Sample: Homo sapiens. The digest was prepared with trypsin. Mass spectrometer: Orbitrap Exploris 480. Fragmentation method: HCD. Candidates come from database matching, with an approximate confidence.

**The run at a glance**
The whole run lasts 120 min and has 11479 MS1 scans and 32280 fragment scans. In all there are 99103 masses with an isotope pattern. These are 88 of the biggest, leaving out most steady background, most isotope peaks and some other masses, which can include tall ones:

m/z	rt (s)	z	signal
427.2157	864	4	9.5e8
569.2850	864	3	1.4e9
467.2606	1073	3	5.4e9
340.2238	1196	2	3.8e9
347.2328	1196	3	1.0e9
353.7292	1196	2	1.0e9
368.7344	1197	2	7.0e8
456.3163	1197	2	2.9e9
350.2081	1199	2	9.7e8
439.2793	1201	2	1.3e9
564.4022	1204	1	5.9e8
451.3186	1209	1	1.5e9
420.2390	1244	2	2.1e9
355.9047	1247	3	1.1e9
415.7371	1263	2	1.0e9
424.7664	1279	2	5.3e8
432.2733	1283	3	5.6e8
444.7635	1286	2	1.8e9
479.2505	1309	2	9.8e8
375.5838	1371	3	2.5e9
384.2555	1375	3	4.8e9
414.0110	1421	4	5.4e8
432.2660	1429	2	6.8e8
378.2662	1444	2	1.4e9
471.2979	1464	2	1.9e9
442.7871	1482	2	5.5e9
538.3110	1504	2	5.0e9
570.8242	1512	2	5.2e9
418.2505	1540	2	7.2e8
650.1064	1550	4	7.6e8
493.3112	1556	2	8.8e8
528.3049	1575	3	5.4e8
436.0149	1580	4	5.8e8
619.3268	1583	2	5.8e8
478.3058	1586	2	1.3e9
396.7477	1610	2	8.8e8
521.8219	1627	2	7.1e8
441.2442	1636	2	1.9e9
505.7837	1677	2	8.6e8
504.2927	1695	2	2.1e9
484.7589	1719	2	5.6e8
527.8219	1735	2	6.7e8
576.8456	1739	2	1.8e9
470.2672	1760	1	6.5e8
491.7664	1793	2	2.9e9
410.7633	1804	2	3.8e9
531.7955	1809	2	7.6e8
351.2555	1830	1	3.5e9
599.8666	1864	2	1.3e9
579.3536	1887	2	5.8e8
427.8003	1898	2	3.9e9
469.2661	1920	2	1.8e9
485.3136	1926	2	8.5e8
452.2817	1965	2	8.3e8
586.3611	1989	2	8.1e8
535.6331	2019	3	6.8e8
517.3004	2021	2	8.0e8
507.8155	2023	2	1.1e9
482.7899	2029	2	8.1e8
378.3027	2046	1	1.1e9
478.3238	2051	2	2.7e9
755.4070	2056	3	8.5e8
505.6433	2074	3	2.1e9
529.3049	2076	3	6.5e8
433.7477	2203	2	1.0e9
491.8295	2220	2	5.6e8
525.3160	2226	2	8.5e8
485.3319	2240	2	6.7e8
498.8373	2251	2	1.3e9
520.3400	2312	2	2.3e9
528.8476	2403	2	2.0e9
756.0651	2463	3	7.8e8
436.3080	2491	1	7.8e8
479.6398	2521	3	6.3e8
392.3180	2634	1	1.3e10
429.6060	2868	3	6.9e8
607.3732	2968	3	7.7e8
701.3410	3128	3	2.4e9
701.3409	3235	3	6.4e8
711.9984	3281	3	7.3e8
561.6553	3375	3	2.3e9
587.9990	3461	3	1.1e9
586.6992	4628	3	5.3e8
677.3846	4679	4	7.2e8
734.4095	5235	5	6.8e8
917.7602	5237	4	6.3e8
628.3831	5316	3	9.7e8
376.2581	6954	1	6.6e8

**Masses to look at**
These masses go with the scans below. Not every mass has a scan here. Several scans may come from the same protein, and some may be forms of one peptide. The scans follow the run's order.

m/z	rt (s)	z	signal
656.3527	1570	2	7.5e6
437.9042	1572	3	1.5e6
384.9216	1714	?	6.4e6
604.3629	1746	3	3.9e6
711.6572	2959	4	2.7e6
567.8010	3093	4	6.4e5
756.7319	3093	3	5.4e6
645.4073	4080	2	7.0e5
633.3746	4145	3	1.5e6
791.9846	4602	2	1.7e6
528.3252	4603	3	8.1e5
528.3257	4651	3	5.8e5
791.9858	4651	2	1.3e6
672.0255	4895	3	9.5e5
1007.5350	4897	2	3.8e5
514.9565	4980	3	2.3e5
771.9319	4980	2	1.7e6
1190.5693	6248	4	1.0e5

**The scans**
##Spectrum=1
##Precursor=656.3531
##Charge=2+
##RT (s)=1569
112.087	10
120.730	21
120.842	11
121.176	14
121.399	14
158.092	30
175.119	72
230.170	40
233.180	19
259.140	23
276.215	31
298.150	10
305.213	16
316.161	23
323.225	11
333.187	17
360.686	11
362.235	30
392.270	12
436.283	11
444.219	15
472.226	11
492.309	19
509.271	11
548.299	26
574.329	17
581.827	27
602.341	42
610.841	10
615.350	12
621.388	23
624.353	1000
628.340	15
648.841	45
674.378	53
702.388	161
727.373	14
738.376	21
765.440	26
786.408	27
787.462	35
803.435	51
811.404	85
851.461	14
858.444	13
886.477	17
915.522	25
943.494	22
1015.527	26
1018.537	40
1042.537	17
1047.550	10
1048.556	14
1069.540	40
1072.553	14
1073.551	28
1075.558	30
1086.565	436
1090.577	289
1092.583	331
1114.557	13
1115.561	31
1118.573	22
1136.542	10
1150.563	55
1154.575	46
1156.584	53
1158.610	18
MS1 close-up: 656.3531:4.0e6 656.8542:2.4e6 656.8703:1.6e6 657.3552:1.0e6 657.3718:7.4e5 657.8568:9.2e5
Interpreted peaks: {"immonium R-NH3": 112.087, "y1-NH3": 158.092, "y1": 175.119, "y2-NH3": 259.140, "cleaved tag": 305.213, "y3-NH3": 316.161, "y3": 333.187, "b1": 362.235, "y4-NH3": 444.219, "b2": 509.271, "y5": 574.329, "prec-CH4SO^2+": 624.353, "b4-CH4SO": 674.378, "y6": 702.388, "b4": 738.376, "y7-NH3": 786.408, "b5-CH4SO": 787.462, "y7": 803.435, "b5": 851.461, "y8-CH4SO": 886.477, "b6-CH4SO": 915.522, "b7-H2O": 1018.537}
Match: [+304.2071]-GM[+15.9949]TQLQGTR (confidence 90%)

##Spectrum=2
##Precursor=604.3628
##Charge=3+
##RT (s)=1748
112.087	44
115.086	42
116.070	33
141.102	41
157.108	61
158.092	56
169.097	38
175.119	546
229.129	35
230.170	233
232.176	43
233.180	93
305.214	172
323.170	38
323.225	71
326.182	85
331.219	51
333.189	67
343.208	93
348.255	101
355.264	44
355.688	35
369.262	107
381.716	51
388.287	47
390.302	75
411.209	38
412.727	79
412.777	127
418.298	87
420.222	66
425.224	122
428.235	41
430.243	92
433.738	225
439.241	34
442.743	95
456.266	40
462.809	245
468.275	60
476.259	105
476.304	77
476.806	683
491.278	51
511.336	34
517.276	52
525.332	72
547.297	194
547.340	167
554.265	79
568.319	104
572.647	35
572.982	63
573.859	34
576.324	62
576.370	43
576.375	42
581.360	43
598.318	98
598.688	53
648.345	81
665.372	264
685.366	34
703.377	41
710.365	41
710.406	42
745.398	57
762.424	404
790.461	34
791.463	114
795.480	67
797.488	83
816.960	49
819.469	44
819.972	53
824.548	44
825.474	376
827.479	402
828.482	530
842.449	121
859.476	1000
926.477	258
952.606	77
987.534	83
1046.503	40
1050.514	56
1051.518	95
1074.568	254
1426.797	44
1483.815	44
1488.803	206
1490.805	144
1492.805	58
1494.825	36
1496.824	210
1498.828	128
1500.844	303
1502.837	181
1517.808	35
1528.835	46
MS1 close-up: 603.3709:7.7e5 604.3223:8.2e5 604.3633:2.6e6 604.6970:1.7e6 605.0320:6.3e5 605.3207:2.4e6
Interpreted peaks: {"immonium R-NH3": 112.087, "y1-H2O": 157.108, "y1-NH3": 158.092, "y1": 175.119, "y2-NH3": 229.129, "cleaved tag": 305.214, "int QPP": 323.170, "y3-NH3": 326.182, "y6^2+": 333.189, "y3": 343.208, "b1^2+": 369.262, "y7^2+": 381.716, "b2^2+": 412.777, "int QPPP": 420.222, "y8^2+": 430.243, "b3^2+": 476.806, "int PPPPQ": 517.276, "b4^2+": 525.332, "y5": 568.319, "b5^2+": 573.859, "prec-NH3^3+": 598.688, "y6-NH3": 648.345, "y6": 665.372, "y7-NH3": 745.398, "y7": 762.424, "b2": 824.548, "y8-NH3": 842.449, "y8": 859.476, "b3": 952.606, "y9": 987.534, "y10": 1074.568}
Match: [+304.2071]-K[+304.2071]SQPPPPQPAR (confidence 99%)

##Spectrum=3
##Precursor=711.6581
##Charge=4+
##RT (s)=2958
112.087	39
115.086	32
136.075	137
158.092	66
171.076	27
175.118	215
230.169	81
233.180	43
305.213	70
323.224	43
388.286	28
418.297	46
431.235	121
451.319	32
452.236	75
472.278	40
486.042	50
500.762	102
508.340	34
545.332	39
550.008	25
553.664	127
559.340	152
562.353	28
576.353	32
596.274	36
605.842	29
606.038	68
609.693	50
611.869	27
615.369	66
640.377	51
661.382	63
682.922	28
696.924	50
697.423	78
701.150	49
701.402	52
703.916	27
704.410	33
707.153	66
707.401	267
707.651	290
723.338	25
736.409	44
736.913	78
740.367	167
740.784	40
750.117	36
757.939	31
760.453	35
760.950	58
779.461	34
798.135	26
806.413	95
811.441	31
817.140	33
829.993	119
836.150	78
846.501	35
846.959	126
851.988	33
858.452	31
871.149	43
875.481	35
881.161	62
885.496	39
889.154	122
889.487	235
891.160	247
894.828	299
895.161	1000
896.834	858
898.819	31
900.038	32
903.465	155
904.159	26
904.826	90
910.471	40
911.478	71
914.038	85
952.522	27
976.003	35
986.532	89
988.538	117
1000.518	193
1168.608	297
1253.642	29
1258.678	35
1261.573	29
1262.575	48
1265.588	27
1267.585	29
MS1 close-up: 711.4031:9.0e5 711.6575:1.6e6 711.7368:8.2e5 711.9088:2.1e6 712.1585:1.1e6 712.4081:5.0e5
Interpreted peaks: {"immonium R-NH3": 112.087, "immonium Y": 136.075, "y1-NH3": 158.092, "y1": 175.118, "cleaved tag": 305.213, "y9^2+": 452.236, "y10^2+": 500.762, "b9^3+": 559.340, "b4^2+": 576.353, "y6": 596.274, "b5^2+": 611.869, "b11^3+": 615.369, "b7^2+": 703.916, "prec-H2O^4+": 707.153, "prec-NH3^4+": 707.401, "prec-NH3^4+ 13C": 707.651, "b15^3+": 750.117, "b8^2+": 760.453, "b8^2+ 13C": 760.950, "b17^3+": 798.135, "y8": 806.413, "y16^2+": 811.441, "b18^3+": 817.140, "b9-NH3^2+": 829.993, "b19^3+": 836.150, "y17^2+": 846.959, "y9": 903.465, "y18^2+": 911.478, "b11-NH3^2+": 914.038, "y19^2+": 976.003, "y10": 1000.518, "y12": 1168.608}
Match: [+304.2071]-K[+304.2071]REEAPSLRPAPPPISGGGYR (confidence 99%)

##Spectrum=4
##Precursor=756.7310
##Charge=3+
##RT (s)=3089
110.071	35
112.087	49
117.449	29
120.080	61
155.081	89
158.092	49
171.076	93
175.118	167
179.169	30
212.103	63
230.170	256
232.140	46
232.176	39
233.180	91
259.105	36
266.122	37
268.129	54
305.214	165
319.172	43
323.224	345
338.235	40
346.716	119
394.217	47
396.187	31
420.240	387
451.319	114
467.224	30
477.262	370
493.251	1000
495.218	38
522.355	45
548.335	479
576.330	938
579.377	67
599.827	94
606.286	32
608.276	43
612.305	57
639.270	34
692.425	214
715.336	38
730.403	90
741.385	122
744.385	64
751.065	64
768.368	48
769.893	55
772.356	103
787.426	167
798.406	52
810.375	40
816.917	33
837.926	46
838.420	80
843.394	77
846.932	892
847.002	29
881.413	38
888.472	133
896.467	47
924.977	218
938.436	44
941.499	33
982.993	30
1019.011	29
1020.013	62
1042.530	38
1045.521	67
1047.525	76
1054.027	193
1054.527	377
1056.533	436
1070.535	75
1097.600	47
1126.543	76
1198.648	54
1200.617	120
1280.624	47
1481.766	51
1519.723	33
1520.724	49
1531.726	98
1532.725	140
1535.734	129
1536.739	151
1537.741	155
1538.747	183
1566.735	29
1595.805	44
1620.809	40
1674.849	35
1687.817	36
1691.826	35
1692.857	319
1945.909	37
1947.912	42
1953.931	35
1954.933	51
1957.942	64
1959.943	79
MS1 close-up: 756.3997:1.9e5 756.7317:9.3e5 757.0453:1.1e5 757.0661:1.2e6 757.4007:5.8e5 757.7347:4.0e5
Interpreted peaks: {"immonium R-NH3": 112.087, "immonium F": 120.080, "int PG": 155.081, "y1-NH3": 158.092, "y1": 175.118, "int PGG": 212.103, "y2": 232.140, "cleaved tag": 305.214, "b1": 420.240, "b2": 477.262, "y5": 493.251, "int PGGPGE": 495.218, "a3": 548.335, "b3": 576.330, "y9^2+": 599.827, "y6": 608.276, "b5": 730.403, "y12^2+": 741.385, "y13^2+": 769.893, "b6": 787.426, "y14^2+": 798.406, "y15-H2O^2+": 837.926, "y15-NH3^2+": 838.420, "y15^2+": 846.932, "b13^2+": 888.472, "y16^2+": 896.467, "y17^2+": 924.977, "b8": 941.499, "b9": 1070.535, "y8": 1097.600, "y9": 1198.648, "y12": 1481.766, "y14": 1595.805, "y15-H2O": 1674.849, "y15": 1692.857}
Match: [+304.2071]-DGVPGGPGETGK[+304.2071]N[+0.9840]GGFGR (confidence 99%)

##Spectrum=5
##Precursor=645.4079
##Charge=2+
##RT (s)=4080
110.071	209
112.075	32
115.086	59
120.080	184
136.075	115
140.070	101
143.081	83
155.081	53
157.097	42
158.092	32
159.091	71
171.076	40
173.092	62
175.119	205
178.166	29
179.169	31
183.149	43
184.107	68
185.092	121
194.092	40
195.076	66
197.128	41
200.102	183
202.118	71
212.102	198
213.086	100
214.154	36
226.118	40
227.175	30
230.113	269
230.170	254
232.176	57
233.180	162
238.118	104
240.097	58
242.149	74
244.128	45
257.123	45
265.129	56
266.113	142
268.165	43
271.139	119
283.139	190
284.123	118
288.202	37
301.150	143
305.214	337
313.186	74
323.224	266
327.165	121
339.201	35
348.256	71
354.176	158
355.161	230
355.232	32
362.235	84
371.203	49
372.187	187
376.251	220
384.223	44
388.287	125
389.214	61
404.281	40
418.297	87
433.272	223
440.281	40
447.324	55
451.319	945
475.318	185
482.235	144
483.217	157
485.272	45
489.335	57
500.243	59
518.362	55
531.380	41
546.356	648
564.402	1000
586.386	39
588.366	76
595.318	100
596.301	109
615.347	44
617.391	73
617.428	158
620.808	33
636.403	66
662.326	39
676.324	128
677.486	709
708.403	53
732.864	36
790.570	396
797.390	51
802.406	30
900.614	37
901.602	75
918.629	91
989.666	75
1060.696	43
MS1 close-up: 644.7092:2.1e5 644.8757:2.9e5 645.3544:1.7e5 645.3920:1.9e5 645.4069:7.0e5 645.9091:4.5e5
Interpreted peaks: {"int AA-CO": 115.086, "int AA": 143.081, "int TA-H2O": 155.081, "int TA": 173.092, "int AQ": 200.102, "a2": 202.118, "b2-H2O": 212.102, "b2-NH3": 213.086, "int QL-CO": 214.154, "int TAA-H2O": 226.118, "int LI": 227.175, "b2": 230.113, "int QL": 242.149, "int TAA": 244.128, "int AAQ": 271.139, "b3-H2O": 283.139, "b3-NH3": 284.123, "b3": 301.150, "cleaved tag": 305.214, "int AQL": 313.186, "b4-H2O": 354.176, "b4-NH3": 355.161, "int QLI": 355.232, "b4": 372.187, "int AAQL": 384.223, "y1": 451.319, "b5-H2O": 482.235, "b5-NH3": 483.217, "b5": 500.243, "y2": 564.402, "b6-H2O": 595.318, "b6-NH3": 596.301, "prec-H2O^2+": 636.403, "y3": 677.486, "b7-H2O": 708.403, "y4": 790.570, "y5-NH3": 901.602, "y5": 918.629, "y6": 989.666, "y7": 1060.696}
Match: QTAAQLILK[+304.2071] (confidence 99%)

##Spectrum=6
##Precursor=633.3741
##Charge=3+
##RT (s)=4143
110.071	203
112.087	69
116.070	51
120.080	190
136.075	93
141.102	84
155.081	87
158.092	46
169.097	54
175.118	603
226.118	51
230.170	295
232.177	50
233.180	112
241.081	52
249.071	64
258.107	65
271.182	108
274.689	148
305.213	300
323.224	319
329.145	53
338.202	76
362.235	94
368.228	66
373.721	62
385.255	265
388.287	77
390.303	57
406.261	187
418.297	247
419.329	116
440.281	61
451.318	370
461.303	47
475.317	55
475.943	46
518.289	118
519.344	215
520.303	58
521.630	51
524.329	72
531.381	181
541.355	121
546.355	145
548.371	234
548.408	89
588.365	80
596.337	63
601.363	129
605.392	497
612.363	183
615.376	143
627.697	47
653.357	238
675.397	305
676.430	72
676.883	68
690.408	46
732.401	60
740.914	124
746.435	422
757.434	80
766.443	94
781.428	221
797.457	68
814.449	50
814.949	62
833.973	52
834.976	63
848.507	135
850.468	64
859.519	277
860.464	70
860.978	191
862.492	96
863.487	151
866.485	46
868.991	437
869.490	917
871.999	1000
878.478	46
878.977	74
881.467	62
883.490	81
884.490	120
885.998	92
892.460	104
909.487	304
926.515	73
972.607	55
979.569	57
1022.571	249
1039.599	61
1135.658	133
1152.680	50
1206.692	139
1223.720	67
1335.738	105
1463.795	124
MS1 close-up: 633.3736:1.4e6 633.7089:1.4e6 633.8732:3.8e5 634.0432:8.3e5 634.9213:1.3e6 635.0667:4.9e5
Interpreted peaks: {"immonium R-NH3": 112.087, "y1-NH3": 158.092, "y1": 175.118, "y4^2+": 271.182, "cleaved tag": 305.213, "int QEA": 329.145, "y3-NH3": 368.228, "y3": 385.255, "a1": 390.303, "b1": 418.297, "y8^2+": 520.303, "y4-NH3": 524.329, "y4": 541.355, "b2": 546.355, "y10^2+": 612.363, "prec-NH3^3+": 627.697, "b3": 675.397, "y11^2+": 676.883, "y12-NH3^2+": 732.401, "y12^2+": 740.914, "b4": 746.435, "b10^2+": 757.434, "y6-NH3": 781.428, "b5": 859.519, "y7-NH3": 909.487, "y7": 926.515, "b6": 972.607, "y8-NH3": 1022.571, "y8": 1039.599, "y9-NH3": 1135.658, "y9": 1152.680, "y10-NH3": 1206.692, "y10": 1223.720, "y11-NH3": 1335.738, "y12-NH3": 1463.795}
Match: [+304.2071]-LQEALLQQERPIR (confidence 99%)

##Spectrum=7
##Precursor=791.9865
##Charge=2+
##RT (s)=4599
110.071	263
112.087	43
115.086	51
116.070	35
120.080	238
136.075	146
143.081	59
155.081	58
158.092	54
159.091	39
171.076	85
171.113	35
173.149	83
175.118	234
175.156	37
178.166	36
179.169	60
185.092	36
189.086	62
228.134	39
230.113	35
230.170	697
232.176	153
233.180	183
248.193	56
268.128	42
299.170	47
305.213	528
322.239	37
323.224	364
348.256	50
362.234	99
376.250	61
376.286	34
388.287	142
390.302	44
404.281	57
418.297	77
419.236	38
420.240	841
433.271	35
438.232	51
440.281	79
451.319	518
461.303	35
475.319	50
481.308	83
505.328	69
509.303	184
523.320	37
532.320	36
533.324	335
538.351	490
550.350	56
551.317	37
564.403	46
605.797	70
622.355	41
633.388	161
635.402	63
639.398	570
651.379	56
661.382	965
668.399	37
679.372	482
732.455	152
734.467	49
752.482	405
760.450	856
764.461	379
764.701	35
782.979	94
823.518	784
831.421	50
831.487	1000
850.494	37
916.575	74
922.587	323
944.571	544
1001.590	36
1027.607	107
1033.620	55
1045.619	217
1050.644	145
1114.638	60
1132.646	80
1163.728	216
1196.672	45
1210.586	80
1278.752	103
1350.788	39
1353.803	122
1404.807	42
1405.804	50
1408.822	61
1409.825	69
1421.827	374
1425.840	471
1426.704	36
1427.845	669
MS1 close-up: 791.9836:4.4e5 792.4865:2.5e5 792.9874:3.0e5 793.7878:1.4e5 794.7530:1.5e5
Interpreted peaks: {"int TS-H2O": 171.076, "int VA": 171.113, "int TS": 189.086, "int QV": 228.134, "int QVA": 299.170, "cleaved tag": 305.213, "b1": 420.240, "y1": 451.319, "a2": 505.328, "b2": 533.324, "y2": 538.351, "a3": 633.388, "y3": 639.398, "b3": 661.382, "a4": 732.455, "y4-H2O": 734.467, "y4": 752.482, "b4": 760.450, "prec-H2O^2+": 782.979, "y5": 823.518, "b5": 831.487, "a6": 916.575, "y6": 922.587, "b6": 944.571, "b7-H2O": 1027.607, "y7-NH3": 1033.620, "b7": 1045.619, "y7": 1050.644, "b8-H2O": 1114.638, "b8": 1132.646, "y8": 1163.728}
Match: [+304.2071]-N[+0.9840]LQVALTSK[+304.2071] (confidence 99%)

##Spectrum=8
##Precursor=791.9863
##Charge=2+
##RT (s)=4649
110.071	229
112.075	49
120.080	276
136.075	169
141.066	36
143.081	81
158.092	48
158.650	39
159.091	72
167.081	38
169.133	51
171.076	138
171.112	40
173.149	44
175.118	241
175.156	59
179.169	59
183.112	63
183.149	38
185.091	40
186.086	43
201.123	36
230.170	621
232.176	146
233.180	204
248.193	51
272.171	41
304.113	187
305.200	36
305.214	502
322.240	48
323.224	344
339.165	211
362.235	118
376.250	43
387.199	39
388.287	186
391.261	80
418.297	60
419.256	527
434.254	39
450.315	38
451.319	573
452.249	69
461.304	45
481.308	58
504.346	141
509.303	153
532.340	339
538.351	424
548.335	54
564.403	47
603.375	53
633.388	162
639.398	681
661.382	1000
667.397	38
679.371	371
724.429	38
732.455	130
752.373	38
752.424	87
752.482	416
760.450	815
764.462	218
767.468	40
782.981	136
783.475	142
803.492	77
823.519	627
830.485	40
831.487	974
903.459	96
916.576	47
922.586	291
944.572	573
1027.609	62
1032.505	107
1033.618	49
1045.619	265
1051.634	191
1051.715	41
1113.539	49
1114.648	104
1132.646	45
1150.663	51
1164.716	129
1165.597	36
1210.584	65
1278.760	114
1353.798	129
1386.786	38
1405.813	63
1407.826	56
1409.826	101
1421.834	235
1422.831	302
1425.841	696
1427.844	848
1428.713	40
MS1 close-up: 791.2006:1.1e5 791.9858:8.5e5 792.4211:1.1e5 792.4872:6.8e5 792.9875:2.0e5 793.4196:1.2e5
Same precursor as scan 7. A modification may sit on another residue here, which would move the fragments between the two sites. Shared peaks include that scan's b7, b8, y1, y2, y3, y4, y5 and y6.
Interpreted peaks: {"int VA": 171.112, "cleaved tag": 305.214, "a1": 391.261, "b1": 419.256, "y1": 451.319, "a2": 504.346, "b2": 532.340, "y2": 538.351, "a3": 633.388, "y3": 639.398, "b3": 661.382, "a4": 732.455, "y4": 752.482, "b4": 760.450, "prec-H2O^2+": 782.981, "prec-NH3^2+": 783.475, "a5": 803.492, "y5": 823.519, "b5": 831.487, "a6": 916.576, "y6": 922.586, "b6": 944.572, "b7-H2O": 1027.609, "y7-H2O": 1033.618, "b7": 1045.619, "y7": 1051.634, "b8-H2O": 1114.648, "b8": 1132.646, "y8": 1164.716}
Match: [+304.2071]-NLQ[+0.9840]VALTSK[+304.2071] (confidence 99%)

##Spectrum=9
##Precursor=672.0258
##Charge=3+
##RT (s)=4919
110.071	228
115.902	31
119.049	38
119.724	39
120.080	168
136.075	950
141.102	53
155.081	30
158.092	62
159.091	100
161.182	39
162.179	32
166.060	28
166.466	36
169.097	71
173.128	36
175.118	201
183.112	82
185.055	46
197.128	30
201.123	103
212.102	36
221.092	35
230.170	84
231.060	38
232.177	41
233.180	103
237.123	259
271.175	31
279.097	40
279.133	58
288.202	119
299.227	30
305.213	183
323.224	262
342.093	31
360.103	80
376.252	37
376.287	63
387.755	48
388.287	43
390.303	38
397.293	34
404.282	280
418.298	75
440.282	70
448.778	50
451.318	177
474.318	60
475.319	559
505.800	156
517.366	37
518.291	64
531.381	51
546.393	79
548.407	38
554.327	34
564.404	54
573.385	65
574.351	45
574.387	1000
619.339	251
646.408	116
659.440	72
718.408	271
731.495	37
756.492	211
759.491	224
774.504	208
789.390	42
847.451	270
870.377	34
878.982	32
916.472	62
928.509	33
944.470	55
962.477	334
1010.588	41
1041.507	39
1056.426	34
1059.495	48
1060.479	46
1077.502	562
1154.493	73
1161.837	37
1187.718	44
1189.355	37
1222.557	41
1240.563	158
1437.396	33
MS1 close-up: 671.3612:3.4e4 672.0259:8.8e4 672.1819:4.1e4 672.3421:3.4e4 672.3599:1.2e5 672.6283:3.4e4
Interpreted peaks: {"immonium Y": 136.075, "y1-NH3": 158.092, "int VT-CO": 173.128, "y1": 175.118, "int VT-H2O": 183.112, "int VT": 201.123, "int N[+0.9840]N[+0.9840]": 231.060, "y2-NH3": 271.175, "int YN[+0.9840]": 279.097, "y2": 288.202, "cleaved tag": 305.213, "int N[+0.9840]N[+0.9840]E-H2O": 342.093, "int N[+0.9840]N[+0.9840]E": 360.103, "a1": 376.287, "b1": 404.282, "b2": 475.319, "y4": 518.291, "a3": 546.393, "b3": 574.387, "y5": 619.339, "y6": 718.408, "b5-H2O": 756.492, "b5": 774.504, "y7": 847.451, "y8-H2O": 944.470, "y8": 962.477, "y9-H2O": 1059.495, "y9-NH3": 1060.479, "y9": 1077.502, "y10-H2O": 1222.557, "y10": 1240.563}
Match: [+304.2071]-VAVVTYN[+0.9840]N[+0.9840]EVTTEIR (confidence 99%)

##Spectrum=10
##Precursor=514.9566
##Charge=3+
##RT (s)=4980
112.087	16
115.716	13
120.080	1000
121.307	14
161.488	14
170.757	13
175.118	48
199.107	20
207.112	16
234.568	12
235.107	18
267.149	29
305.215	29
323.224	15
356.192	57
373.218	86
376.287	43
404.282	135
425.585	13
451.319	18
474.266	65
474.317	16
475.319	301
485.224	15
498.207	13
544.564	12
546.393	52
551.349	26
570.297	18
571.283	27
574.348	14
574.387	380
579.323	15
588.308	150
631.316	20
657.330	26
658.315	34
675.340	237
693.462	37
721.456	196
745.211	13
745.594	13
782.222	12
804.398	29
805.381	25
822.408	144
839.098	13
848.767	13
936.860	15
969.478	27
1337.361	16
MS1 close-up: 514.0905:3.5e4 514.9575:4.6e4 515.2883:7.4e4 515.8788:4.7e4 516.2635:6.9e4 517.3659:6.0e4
Interpreted peaks: {"immonium R-NH3": 112.087, "immonium F": 120.080, "y1": 175.118, "int TP": 199.107, "int FS-CO": 207.112, "int FS": 235.107, "cleaved tag": 305.215, "y3-NH3": 356.192, "y3": 373.218, "a1": 376.287, "b1": 404.282, "y4": 474.266, "b2": 475.319, "a3": 546.393, "y10^2+": 570.297, "y5-NH3": 571.283, "b3": 574.387, "y5": 588.308, "y6-H2O": 657.330, "y6-NH3": 658.315, "y6": 675.340, "a4": 693.462, "b4": 721.456, "y7-H2O": 804.398, "y7-NH3": 805.381, "y7": 822.408, "y8": 969.478}
Match: [+304.2071]-VAVFFSNTPTR (confidence 99%)

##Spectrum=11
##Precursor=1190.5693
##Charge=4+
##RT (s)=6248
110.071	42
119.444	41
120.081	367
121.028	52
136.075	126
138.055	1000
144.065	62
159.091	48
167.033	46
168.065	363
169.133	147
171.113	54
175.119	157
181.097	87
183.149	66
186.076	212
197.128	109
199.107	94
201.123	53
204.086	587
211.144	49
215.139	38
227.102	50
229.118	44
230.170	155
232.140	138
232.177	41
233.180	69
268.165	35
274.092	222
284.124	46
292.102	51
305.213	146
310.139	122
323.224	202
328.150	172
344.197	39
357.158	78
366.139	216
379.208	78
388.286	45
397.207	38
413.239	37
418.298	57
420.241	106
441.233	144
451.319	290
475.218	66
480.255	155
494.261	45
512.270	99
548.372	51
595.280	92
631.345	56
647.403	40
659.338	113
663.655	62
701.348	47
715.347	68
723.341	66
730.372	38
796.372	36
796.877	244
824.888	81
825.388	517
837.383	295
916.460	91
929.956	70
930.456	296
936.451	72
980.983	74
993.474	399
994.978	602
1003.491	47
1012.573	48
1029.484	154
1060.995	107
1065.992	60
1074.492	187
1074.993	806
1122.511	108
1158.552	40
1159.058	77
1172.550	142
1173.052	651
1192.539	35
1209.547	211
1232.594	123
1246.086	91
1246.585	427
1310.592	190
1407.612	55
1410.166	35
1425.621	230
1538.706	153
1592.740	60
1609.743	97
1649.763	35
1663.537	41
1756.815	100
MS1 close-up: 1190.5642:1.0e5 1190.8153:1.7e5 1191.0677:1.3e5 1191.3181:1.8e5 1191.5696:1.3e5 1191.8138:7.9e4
Interpreted peaks: {"immonium F": 120.081, "immonium Y": 136.075, "int PV-CO": 169.133, "int PT-CO": 171.113, "y1": 175.119, "int PT-H2O": 181.097, "int PL-CO": 183.149, "int PV": 197.128, "int PT": 199.107, "int LD-CO": 201.123, "int PL": 211.144, "int LD": 229.118, "y2": 232.140, "int GPL": 268.165, "cleaved tag": 305.213, "int PTE-H2O": 310.139, "int PTE": 328.150, "int PVF": 344.197, "int C[+57.0215]PV": 357.158, "y3": 379.208, "int GPLE": 397.207, "b1": 420.241, "int PTEL": 441.233, "int FPTE": 475.218, "y4": 480.255, "int PTELA": 512.270, "y5": 595.280, "int PTELAF": 659.338, "b6^2+": 715.347, "y6": 723.341, "y15-H2O^2+": 796.372, "b7^2+": 796.877, "b8^2+": 825.388, "y7": 837.383, "b10^2+": 930.456, "y8": 936.451, "y9": 993.474, "b11^2+": 994.978, "b3": 1012.573, "b12-H2O^2+": 1065.992, "b12^2+": 1074.993, "y10": 1122.511, "b14^2+": 1173.052, "y11": 1209.547, "b15^2+": 1246.585, "y12": 1310.592, "y13-H2O": 1407.612, "b18^2+": 1410.166, "y13": 1425.621, "y14": 1538.706, "b7": 1592.740, "y15": 1609.743, "b8": 1649.763, "y16": 1756.815}
Match: [+304.2071]-DK[+304.2071]C[+57.0215]PC[+57.0215]C[+57.0215]YGPLEC[+57.0215]PVFPTELAFALDTSEGVNQDTFGR (confidence 99%)

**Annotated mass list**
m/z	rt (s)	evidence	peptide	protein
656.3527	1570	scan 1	[+304.2071]-GM[+15.9949]TQLQGTR	COL6A3
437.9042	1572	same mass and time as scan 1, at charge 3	[+304.2071]-GM[+15.9949]TQLQGTR	COL6A3
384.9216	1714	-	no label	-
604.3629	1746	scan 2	[+304.2071]-K[+304.2071]SQPPPPQPAR	COL6A3
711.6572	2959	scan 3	[+304.2071]-K[+304.2071]REEAPSLRPAPPPISGGGYR	FGB
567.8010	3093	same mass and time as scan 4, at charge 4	[+304.2071]-DGVPGGPGETGK[+304.2071]N[+0.9840]GGFGR	COL6A3
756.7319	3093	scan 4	[+304.2071]-DGVPGGPGETGK[+304.2071]N[+0.9840]GGFGR	COL6A3
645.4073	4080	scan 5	QTAAQLILK[+304.2071]	MACROH2A1
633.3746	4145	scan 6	[+304.2071]-LQEALLQQERPIR	FGB
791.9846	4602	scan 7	[+304.2071]-N[+0.9840]LQVALTSK[+304.2071]	COL6A3
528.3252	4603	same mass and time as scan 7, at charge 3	[+304.2071]-N[+0.9840]LQVALTSK[+304.2071]	COL6A3
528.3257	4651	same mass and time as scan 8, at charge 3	[+304.2071]-NLQ[+0.9840]VALTSK[+304.2071]	COL6A3
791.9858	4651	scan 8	[+304.2071]-NLQ[+0.9840]VALTSK[+304.2071]	COL6A3
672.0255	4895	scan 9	[+304.2071]-VAVVTYN[+0.9840]N[+0.9840]EVTTEIR	COL6A3
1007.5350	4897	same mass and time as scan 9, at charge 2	[+304.2071]-VAVVTYN[+0.9840]N[+0.9840]EVTTEIR	COL6A3
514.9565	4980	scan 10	[+304.2071]-VAVFFSNTPTR	COL6A3
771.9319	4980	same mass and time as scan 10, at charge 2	[+304.2071]-VAVFFSNTPTR	COL6A3
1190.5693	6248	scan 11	[+304.2071]-DK[+304.2071]C[+57.0215]PC[+57.0215]C[+57.0215]YGPLEC[+57.0215]PVFPTELAFALDTSEGVNQDTFGR	COL6A3

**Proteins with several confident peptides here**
- Scans 1, 2, 4, 7, 8, 9, 10 and 11: 7 peptides of Collagen alpha-3(VI) chain (COL6A3, P12111). These scans cover residues 2185-2202, 2385-2420, 2445-2459, 2475-2483, 2511-2521, 2705-2713 and 3078-3088 of its 3177 residues.
- Scans 3 and 6: 2 peptides of Fibrinogen beta chain (FGB, P02675). These scans cover residues 52-72 and 112-124 of its 491 residues.